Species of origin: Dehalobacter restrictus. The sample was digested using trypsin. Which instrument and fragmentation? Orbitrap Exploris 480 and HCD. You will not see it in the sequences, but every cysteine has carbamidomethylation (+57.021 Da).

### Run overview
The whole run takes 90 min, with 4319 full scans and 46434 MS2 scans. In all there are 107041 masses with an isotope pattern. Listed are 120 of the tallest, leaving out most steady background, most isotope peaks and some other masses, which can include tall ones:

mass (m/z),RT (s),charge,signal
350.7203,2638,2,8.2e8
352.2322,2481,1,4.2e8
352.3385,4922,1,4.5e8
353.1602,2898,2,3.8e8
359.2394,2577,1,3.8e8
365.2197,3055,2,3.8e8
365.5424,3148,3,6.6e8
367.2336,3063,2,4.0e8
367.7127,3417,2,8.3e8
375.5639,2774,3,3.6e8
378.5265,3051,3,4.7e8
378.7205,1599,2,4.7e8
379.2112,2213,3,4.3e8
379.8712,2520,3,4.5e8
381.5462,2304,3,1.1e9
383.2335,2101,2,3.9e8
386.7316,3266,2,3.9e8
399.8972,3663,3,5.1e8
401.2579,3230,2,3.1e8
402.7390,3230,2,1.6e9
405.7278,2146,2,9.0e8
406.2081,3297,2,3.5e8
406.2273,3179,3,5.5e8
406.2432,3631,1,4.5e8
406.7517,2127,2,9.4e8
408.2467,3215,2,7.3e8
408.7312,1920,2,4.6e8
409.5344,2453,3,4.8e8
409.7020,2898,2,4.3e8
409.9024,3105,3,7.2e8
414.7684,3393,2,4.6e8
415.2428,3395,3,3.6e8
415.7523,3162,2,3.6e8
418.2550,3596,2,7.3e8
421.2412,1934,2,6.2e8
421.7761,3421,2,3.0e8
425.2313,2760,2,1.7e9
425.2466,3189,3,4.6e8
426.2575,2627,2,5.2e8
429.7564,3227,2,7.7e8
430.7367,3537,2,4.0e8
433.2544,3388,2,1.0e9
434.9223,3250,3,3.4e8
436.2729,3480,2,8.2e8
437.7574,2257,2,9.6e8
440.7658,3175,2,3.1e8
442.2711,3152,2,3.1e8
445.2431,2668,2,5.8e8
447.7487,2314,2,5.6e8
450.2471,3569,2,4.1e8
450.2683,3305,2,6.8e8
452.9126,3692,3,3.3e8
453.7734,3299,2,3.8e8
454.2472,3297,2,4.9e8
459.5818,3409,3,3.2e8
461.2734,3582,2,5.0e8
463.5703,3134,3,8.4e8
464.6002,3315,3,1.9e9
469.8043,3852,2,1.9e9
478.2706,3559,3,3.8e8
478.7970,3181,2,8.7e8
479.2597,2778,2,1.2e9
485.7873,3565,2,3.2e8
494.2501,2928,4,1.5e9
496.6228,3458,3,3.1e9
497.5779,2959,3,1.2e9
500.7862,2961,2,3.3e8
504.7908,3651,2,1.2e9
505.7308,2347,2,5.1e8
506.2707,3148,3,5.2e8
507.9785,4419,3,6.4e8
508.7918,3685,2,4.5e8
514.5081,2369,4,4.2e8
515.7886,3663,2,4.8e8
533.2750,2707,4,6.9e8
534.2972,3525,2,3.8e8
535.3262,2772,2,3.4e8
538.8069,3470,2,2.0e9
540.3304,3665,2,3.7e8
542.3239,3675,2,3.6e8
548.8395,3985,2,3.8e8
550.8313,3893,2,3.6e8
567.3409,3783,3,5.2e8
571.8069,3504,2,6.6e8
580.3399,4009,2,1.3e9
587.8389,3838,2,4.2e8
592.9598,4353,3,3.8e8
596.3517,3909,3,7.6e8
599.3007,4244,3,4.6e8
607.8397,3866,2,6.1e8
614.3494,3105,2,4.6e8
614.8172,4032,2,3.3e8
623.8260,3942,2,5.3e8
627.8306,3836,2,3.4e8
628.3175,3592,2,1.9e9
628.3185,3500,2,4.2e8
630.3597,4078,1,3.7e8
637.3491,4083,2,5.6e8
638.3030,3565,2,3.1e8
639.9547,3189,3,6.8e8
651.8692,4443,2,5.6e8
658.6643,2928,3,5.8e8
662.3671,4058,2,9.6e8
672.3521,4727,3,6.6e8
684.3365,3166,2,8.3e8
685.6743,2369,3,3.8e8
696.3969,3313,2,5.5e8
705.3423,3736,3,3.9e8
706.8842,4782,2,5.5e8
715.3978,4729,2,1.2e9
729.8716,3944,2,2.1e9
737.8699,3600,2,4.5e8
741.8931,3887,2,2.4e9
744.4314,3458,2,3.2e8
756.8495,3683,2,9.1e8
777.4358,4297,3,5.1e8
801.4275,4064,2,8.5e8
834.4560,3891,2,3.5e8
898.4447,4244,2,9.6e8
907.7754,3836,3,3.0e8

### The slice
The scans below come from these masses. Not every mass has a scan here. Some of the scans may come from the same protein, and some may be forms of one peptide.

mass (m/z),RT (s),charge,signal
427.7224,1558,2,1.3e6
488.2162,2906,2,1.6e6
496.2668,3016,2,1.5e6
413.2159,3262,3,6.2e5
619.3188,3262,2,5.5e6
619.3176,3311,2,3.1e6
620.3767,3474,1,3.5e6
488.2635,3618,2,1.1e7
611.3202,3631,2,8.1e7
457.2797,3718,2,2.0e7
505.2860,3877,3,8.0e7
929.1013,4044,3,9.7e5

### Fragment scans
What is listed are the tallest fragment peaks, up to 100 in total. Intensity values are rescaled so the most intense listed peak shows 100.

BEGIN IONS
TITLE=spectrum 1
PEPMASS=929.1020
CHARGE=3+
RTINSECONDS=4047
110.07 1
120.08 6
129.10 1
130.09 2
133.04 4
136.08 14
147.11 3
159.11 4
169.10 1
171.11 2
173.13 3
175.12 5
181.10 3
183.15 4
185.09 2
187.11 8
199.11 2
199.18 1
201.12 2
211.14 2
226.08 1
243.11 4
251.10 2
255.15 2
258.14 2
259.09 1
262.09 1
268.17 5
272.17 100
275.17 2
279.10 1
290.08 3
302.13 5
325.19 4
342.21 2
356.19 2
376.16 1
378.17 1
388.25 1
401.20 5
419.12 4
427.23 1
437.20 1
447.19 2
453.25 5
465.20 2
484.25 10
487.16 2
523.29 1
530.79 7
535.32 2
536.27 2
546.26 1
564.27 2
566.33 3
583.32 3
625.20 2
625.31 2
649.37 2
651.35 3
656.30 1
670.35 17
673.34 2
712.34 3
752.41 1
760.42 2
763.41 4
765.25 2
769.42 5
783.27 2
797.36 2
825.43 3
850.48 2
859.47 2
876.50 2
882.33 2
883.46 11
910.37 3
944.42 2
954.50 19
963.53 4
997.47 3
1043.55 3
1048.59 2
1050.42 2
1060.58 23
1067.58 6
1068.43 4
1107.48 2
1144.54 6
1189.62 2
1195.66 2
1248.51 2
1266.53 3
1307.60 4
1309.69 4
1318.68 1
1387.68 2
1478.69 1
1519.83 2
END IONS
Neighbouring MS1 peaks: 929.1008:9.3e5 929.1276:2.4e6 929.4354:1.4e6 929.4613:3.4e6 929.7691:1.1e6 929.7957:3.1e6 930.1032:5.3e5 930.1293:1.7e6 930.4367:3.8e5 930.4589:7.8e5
Best match: LSPYHNIGDFYCEEPSLNNFLQK
How sure: 99%
Annotation: 110.07 H immonium; 120.08 F immonium; 129.10 y1-H2O; 130.09 y1-NH3; 133.04 C(cam) immonium; 136.08 Y immonium; 147.11 y1; 173.13 a2; 201.12 b2; 258.14 y2-NH3; 268.17 y4^2; 275.17 y2; 325.19 y5^2; 376.16 int NNF; 388.25 y3; 419.12 int CEE; 530.79 y9^2; 535.32 y4; 564.27 b10-NH3^2; 625.31 int PYHNI; 649.37 y5; 673.34 int PSLNNF; 712.34 b6; 763.41 y6; 825.43 b7; 859.47 y7-NH3; 876.50 y7; 963.53 y8; 997.47 b9; 1043.55 y9-NH3; 1060.58 y9; 1144.54 b10; 1189.62 y10; 1307.60 b11; 1478.69 y12

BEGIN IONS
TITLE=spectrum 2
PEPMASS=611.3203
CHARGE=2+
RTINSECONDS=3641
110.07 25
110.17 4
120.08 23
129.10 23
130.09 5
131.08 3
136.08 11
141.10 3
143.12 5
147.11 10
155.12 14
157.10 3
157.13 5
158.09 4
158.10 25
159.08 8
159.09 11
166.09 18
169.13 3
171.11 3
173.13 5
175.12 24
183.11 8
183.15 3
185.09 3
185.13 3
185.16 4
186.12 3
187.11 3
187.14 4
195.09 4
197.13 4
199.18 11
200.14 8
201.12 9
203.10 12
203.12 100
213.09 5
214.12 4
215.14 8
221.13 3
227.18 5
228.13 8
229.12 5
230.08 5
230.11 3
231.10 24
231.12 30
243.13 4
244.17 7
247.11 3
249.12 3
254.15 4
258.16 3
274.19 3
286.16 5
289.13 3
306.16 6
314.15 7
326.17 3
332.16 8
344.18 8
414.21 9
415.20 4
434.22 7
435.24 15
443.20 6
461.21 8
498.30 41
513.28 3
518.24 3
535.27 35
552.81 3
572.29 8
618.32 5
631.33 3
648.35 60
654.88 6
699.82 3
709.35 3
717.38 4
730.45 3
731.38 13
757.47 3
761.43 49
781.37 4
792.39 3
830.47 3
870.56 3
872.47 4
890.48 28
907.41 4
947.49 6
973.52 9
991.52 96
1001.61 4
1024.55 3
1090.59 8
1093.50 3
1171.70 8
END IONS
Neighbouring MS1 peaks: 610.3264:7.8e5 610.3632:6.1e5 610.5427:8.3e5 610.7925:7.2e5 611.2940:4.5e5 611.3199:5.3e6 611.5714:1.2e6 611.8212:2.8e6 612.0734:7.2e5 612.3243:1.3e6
Best match: MVTEILTQMR
How sure: 99%
Annotation: 158.09 y1-NH3; 173.13 int VT-CO; 175.12 y1; 183.11 int VT-H2O; 187.14 int LT-CO; 197.13 int LT-H2O; 199.18 int IL-CO; 201.12 int VT; 203.10 int TE-CO; 203.12 a2; 213.09 int TE-H2O; 215.14 int LT; 227.18 int IL; 230.11 int TQ; 231.10 int TE; 231.12 b2; 243.13 int EI; 289.13 y2-NH3; 306.16 y2; 314.15 b3-H2O; 326.17 int TEI-H2O; 332.16 b3; 344.18 int TEI; 434.22 y3; 443.20 b4-H2O; 461.21 b4; 518.24 y4-NH3; 535.27 y4; 631.33 y5-NH3; 648.35 y5; 761.43 y6; 872.47 y7-H2O; 890.48 y7; 973.52 y8-H2O; 991.52 y8; 1090.59 y9

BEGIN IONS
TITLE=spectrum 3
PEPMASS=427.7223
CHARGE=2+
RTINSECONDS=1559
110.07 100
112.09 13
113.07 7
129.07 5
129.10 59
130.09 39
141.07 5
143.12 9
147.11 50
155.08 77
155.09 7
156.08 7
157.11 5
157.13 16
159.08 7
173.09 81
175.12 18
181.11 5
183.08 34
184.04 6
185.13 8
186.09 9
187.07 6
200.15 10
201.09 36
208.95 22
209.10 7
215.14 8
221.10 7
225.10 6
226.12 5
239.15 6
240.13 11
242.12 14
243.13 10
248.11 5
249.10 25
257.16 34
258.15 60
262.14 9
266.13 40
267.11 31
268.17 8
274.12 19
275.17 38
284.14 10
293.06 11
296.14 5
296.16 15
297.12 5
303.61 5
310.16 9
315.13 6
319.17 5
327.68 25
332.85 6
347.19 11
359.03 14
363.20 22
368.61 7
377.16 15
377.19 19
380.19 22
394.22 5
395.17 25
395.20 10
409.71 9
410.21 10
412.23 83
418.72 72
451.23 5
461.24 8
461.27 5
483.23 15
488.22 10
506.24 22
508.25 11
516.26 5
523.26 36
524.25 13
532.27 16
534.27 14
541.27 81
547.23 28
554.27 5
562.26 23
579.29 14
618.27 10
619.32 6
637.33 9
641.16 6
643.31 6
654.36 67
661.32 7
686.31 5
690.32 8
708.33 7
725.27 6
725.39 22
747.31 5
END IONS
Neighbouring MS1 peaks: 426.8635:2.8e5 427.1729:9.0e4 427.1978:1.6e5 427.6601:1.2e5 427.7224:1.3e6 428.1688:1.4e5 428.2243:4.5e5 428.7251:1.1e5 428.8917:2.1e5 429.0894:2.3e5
Best match: EALEHQK
How sure: 95%
Annotation: 110.07 H immonium; 129.10 y1-H2O; 130.09 y1-NH3; 147.11 y1; 157.13 int AL-CO; 173.09 a2; 183.08 b2-H2O; 185.13 int AL; 201.09 b2; 215.14 int LE-CO; 243.13 int LE; 249.10 int EH-H2O; 257.16 y2-H2O; 258.15 y2-NH3; 262.14 y4-H2O^2; 266.13 int HQ; 267.11 int EH; 275.17 y2; 296.16 b3-H2O; 319.17 y5-NH3^2; 327.68 y5^2; 363.20 y6^2; 377.16 int EHQ-H2O; 380.19 int LEH; 394.22 y3-H2O; 395.17 int EHQ; 395.20 y3-NH3; 412.23 y3; 418.72 precursor-H2O^2; 451.23 int ALEH; 508.25 int LEHQ; 523.26 y4-H2O; 524.25 y4-NH3; 541.27 y4; 562.26 b5-H2O; 637.33 y5-NH3; 654.36 y5; 690.32 b6-H2O; 708.33 b6; 725.39 y6
Probably mixed in: M[Oxidation]RQDAEANAEK [z=3] - 347.19 y3; 461.24 y4; 532.27 y5; 547.23 b4; 618.27 b5; 661.32 y6; 747.31 b6

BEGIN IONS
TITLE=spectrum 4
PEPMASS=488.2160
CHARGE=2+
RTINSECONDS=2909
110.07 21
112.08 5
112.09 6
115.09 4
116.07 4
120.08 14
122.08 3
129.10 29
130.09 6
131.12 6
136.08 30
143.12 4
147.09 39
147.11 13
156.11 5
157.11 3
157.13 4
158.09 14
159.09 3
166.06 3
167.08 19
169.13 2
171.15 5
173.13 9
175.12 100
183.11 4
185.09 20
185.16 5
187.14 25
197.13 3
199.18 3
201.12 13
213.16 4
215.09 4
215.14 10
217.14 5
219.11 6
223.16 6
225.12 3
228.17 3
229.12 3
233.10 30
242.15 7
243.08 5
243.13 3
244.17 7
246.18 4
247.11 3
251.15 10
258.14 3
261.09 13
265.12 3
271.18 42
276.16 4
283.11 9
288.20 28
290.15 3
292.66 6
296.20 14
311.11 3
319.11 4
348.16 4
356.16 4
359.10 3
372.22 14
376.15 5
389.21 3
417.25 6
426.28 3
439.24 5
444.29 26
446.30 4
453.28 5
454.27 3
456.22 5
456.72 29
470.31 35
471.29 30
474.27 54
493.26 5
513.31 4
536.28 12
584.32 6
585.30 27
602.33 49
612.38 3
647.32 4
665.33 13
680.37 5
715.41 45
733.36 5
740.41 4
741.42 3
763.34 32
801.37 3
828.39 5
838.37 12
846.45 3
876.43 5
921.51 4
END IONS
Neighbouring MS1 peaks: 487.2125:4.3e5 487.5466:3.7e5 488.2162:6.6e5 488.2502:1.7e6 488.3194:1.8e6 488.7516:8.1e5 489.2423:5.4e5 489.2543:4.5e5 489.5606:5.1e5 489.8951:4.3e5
Best match: M[Oxidation]YEFVDR
How sure: 99%
Annotation: 112.09 R-NH3 immonium; 120.08 F immonium; 136.08 Y immonium; 157.11 y1-H2O; 158.09 y1-NH3; 175.12 y1; 247.11 b2-CH4SO; 283.11 a2; 290.15 y2; 311.11 b2; 376.15 b3-CH4SO; 389.21 y3; 456.22 precursor-CH4SO^2; 536.28 y4; 647.32 y5-H2O; 665.33 y5; 828.39 y6
Probably mixed in: EMLQGELR [z=2] - 261.09 b2; 288.20 y2; 417.25 y3; 474.27 y4; 602.33 y5; 715.41 y6; 846.45 y7

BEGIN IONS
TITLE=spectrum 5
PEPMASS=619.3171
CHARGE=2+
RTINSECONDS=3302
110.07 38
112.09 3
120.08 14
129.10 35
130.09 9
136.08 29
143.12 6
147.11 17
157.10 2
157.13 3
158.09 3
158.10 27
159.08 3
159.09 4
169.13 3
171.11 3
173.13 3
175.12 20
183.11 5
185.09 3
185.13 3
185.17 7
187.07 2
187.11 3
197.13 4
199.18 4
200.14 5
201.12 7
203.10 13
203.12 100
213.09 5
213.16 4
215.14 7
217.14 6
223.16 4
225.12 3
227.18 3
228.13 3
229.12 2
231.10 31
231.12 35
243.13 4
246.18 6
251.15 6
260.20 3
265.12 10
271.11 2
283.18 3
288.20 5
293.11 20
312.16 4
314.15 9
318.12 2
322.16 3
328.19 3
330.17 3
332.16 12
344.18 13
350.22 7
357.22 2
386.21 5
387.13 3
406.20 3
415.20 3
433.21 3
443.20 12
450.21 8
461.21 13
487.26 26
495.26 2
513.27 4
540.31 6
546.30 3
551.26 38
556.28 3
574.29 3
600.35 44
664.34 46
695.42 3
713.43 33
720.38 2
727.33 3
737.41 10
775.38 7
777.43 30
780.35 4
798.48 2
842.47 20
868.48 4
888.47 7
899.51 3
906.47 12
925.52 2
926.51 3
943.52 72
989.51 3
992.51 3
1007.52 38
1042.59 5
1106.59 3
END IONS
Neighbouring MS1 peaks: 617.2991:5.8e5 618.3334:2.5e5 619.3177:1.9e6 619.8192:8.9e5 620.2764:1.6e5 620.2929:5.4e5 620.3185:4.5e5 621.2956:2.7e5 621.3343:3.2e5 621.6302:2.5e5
Compared with scan 2, this peptide measures about 15.99 Da heavier. Shared peaks include scan 2's b2, b3, b4 and y1. Shifted by that mass: scan 2's y2 to 322.16, y3 to 450.21, y4 to 551.26, y5 to 664.34, y6 to 777.43.
Best match: MVTEILTQM[Oxidation]R
How sure: 99%
Annotation: 112.09 R-NH3 immonium; 158.09 y1-NH3; 175.12 y1; 203.12 a2; 231.12 b2; 312.16 int VTE-H2O; 314.15 b3-H2O; 322.16 y2; 330.17 int VTE; 332.16 b3; 344.18 int TEI; 386.21 y3-CH4SO; 433.21 a4; 443.20 b4-H2O; 450.21 y3; 461.21 b4; 487.26 y4-CH4SO; 495.26 y8-H2O^2; 546.30 a5; 551.26 y4; 556.28 b5-H2O; 574.29 b5; 600.35 y5-CH4SO; 664.34 y5; 713.43 y6-CH4SO; 777.43 y6; 842.47 y7-CH4SO; 888.47 y7-H2O; 906.47 y7; 943.52 y8-CH4SO; 989.51 y8-H2O; 1007.52 y8; 1042.59 y9-CH4SO; 1106.59 y9

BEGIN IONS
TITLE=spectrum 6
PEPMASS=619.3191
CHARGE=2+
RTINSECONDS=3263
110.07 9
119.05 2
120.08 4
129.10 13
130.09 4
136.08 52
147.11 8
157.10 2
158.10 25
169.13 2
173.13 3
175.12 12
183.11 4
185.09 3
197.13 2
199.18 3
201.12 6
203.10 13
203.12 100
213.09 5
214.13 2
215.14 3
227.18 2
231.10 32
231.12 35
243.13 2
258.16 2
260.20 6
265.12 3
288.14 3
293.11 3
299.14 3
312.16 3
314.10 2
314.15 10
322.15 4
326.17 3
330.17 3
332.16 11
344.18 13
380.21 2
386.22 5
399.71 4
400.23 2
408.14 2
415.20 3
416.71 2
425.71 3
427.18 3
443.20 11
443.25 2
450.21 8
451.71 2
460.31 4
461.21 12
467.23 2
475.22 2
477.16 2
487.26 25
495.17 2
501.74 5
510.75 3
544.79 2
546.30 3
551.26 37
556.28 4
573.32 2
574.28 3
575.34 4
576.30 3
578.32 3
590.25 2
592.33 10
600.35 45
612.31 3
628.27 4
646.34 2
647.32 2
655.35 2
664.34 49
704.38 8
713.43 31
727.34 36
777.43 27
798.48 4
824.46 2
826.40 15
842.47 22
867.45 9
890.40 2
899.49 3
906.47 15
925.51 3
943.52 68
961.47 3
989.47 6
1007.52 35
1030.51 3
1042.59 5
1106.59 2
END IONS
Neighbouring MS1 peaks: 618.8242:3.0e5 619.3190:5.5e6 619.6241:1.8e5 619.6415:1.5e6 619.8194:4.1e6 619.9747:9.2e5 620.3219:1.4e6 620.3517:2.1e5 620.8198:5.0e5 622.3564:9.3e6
Same precursor as scan 5. Recurring here: that scan's y2, y3, y4, y5, y6, y7, y8 and y9.
Best match: MVTEILTQM[Oxidation]R
How sure: 99%
Annotation: 175.12 y1; 203.12 a2; 231.12 b2; 312.16 int VTE-H2O; 314.15 b3-H2O; 322.15 y2; 326.17 int TEI-H2O; 330.17 int VTE; 332.16 b3; 344.18 int TEI; 380.21 y6-H2O^2; 386.22 y3-CH4SO; 443.20 b4-H2O; 450.21 y3; 461.21 b4; 487.26 y4-CH4SO; 544.79 y9-H2O^2; 551.26 y4; 556.28 b5-H2O; 600.35 y5-CH4SO; 646.34 y5-H2O; 647.32 y5-NH3; 664.34 y5; 713.43 y6-CH4SO; 777.43 y6; 842.47 y7-CH4SO; 906.47 y7; 943.52 y8-CH4SO; 1007.52 y8; 1042.59 y9-CH4SO; 1106.59 y9

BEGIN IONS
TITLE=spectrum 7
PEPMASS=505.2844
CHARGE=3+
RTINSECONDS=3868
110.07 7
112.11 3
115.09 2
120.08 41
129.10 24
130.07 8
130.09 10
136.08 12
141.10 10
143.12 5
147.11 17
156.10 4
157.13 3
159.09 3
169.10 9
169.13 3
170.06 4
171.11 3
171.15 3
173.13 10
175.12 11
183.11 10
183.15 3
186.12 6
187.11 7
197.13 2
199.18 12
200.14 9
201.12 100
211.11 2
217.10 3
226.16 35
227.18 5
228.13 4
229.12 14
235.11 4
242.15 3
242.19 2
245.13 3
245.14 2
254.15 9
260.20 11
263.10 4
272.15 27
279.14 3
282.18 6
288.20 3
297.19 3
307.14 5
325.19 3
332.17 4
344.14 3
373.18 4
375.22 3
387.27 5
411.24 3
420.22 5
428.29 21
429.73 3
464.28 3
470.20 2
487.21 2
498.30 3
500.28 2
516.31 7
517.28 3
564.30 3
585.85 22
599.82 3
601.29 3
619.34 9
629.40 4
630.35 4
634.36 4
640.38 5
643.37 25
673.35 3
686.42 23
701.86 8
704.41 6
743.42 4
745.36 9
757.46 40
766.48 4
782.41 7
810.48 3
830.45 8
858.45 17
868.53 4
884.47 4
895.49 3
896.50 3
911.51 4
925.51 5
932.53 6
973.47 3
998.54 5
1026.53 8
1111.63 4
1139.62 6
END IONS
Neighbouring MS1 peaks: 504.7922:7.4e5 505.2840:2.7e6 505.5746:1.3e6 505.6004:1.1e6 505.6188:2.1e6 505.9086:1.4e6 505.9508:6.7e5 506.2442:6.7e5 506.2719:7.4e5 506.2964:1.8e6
Best match: DLDTRFPQLPALK
How sure: 99%
Annotation: 120.08 F immonium; 129.10 y1-H2O; 130.09 y1-NH3; 147.11 y1; 201.12 a2; 211.11 b2-H2O; 229.12 b2; 242.19 y2-H2O; 260.20 y2; 282.18 int LPA; 344.14 b3; 373.18 int DTR; 428.29 y4; 585.85 y10^2; 601.29 b5; 634.36 y11-H2O^2; 643.37 y11^2; 766.48 y7; 973.47 b8

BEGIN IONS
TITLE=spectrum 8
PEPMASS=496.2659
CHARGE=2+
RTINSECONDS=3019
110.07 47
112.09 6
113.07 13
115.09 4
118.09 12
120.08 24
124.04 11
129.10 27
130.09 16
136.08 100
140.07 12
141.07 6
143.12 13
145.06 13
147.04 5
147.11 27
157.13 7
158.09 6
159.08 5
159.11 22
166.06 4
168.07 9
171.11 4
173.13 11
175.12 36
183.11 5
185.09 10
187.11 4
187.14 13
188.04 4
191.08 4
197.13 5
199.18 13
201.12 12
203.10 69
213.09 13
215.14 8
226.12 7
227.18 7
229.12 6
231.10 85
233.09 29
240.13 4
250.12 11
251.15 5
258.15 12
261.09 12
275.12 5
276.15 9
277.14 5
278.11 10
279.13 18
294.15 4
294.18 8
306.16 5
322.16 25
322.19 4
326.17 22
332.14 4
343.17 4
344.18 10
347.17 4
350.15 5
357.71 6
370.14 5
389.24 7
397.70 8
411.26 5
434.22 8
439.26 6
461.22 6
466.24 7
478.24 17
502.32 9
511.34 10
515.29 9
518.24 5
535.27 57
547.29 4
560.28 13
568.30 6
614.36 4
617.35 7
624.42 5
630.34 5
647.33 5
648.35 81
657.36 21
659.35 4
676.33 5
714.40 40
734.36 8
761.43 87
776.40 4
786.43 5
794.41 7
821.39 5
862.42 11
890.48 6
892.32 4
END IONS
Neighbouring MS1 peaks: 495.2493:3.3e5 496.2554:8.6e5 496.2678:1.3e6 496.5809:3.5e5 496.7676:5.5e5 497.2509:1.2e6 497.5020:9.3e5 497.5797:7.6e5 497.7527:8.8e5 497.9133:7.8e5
Relative to scan 2, the neutral mass is about 230.11 Da lighter. Recurring here: scan 2's y1, y2, y3, y4, y5, y6 and y7. Moved by the same mass: that scan's b4 to 231.10 (b2 here).
Best match: TEILTQMR
How sure: 99%
Annotation: 112.09 R-NH3 immonium; 158.09 y1-NH3; 175.12 y1; 203.10 a2; 213.09 b2-H2O; 231.10 b2; 306.16 y2; 326.17 b3-H2O; 344.18 b3; 434.22 y3; 439.26 b4-H2O; 518.24 y4-NH3; 535.27 y4; 630.34 y5-H2O; 648.35 y5; 761.43 y6; 890.48 y7

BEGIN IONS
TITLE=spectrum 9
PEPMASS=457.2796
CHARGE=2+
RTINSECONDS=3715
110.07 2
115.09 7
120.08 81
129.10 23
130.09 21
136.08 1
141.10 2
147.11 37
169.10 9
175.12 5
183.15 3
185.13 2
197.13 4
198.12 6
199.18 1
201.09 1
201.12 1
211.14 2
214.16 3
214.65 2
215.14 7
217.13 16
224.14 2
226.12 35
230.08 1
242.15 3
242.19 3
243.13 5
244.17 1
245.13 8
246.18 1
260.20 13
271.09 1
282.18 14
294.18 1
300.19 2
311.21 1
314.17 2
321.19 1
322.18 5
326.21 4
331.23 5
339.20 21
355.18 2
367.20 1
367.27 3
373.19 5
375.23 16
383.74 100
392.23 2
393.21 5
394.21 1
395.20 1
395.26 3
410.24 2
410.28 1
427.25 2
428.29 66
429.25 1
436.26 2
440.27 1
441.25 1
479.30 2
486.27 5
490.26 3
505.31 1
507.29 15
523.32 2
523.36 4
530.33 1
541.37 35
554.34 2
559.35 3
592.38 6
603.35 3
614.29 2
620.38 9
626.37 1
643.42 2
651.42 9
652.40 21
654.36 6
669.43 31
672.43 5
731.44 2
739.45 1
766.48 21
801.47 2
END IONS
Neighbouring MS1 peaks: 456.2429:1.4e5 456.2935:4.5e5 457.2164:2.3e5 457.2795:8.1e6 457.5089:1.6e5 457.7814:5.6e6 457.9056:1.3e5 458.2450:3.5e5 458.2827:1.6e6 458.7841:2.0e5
Compared with scan 7, this peptide measures about 600.29 Da lighter. The peaks in common include that scan's y1, y2, y4 and y7. Moved by the same mass: that scan's b8 to 373.19 (b3 here).
Best match: FPQLPALK
How sure: 99%
Annotation: 120.08 F immonium; 129.10 y1-H2O; 130.09 y1-NH3; 141.10 int PA-CO; 147.11 y1; 169.10 int PA; 183.15 int LP-CO; 185.13 int AL; 198.12 int PQ-CO; 211.14 int LP; 214.16 int QL-CO; 214.65 y4^2; 217.13 a2; 226.12 int PQ; 242.15 int QL; 242.19 y2-H2O; 245.13 b2; 260.20 y2; 282.18 int LPA; 331.23 y3; 339.20 int PQL; 355.18 b3-H2O; 373.19 b3; 375.23 y7-NH3^2; 383.74 y7^2; 395.26 int LPAL; 410.24 int QLPA; 410.28 y4-H2O; 428.29 y4; 436.26 int PQLP; 486.27 b4; 507.29 int PQLPA; 541.37 y5; 620.38 int PQLPAL; 626.37 a6; 652.40 y6-NH3; 654.36 b6; 669.43 y6; 766.48 y7

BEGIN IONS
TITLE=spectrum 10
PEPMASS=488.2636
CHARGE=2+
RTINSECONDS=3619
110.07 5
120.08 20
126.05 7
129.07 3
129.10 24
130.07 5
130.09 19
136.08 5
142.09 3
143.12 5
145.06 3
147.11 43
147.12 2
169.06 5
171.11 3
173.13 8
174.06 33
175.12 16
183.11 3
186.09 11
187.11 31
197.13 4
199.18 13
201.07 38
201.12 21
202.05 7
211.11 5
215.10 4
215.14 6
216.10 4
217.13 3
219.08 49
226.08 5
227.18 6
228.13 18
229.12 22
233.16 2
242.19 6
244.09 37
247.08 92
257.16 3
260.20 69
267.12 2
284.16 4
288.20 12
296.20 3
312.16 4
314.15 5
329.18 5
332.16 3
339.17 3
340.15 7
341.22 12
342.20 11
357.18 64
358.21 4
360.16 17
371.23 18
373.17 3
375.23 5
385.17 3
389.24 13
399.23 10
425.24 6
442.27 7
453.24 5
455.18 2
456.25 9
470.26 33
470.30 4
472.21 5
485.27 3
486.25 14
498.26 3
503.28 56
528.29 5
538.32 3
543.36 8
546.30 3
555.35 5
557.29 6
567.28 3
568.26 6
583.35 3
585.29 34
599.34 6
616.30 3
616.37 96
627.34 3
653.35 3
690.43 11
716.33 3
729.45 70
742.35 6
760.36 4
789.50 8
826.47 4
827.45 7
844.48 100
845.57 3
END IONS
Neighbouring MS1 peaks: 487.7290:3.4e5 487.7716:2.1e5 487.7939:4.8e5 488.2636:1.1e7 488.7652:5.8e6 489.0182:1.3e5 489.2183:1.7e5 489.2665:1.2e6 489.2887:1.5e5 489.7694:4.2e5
Best match: MDILNEIK
How sure: 99%
Annotation: 129.10 y1-H2O; 130.09 y1-NH3; 147.11 y1; 199.18 int IL-CO; 201.12 int DI-CO; 216.10 int NE-CO; 219.08 a2; 226.08 int NE-H2O; 227.18 int IL; 228.13 int LN; 229.12 int DI; 242.19 y2-H2O; 244.09 int NE; 247.08 b2; 260.20 y2; 332.16 a3; 339.17 int LNE-H2O; 341.22 int ILN; 342.20 int DIL; 357.18 int LNE; 360.16 b3; 371.23 y3-H2O; 389.24 y3; 456.25 int DILN; 470.26 int ILNE; 485.27 y4-H2O; 486.25 y4-NH3; 503.28 y4; 599.34 y5-NH3; 616.37 y5; 716.33 b6; 729.45 y6; 826.47 y7-H2O; 827.45 y7-NH3; 844.48 y7

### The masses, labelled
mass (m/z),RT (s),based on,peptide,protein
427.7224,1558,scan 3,EALEHQK,N-acetyltransferase domain-containing protein (A0A857DJB1)
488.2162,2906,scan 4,M[Oxidation]YEFVDR,-
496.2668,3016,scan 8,TEILTQMR,Chemotaxis protein (A0A857DFY5)
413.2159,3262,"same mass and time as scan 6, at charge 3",MVTEILTQM[Oxidation]R,Chemotaxis protein (A0A857DFY5)
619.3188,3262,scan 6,MVTEILTQM[Oxidation]R,Chemotaxis protein (A0A857DFY5)
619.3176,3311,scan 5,MVTEILTQM[Oxidation]R,Chemotaxis protein (A0A857DFY5)
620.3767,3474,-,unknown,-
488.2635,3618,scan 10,MDILNEIK,N-acetyltransferase domain-containing protein (A0A857DJB1)
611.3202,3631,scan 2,MVTEILTQMR,Chemotaxis protein (A0A857DFY5)
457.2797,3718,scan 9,FPQLPALK,N-acetyltransferase domain-containing protein (A0A857DJB1)
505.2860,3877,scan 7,DLDTRFPQLPALK,N-acetyltransferase domain-containing protein (A0A857DJB1)
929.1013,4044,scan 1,LSPYHNIGDFYCEEPSLNNFLQK,N-acetyltransferase domain-containing protein (A0A857DJB1)

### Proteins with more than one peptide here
- Scans 1, 3, 7, 9 and 10: 5 peptides of N-acetyltransferase domain-containing protein (GQ588_12415, A0A857DJB1). These scans cover residues 1-8, 12-41 and 79-91 of its 190 residues.
- Scans 2, 5, 6 and 8: 2 peptides of Chemotaxis protein (GQ588_03170, A0A857DFY5). These scans cover residues 225-234 of its 286 residues.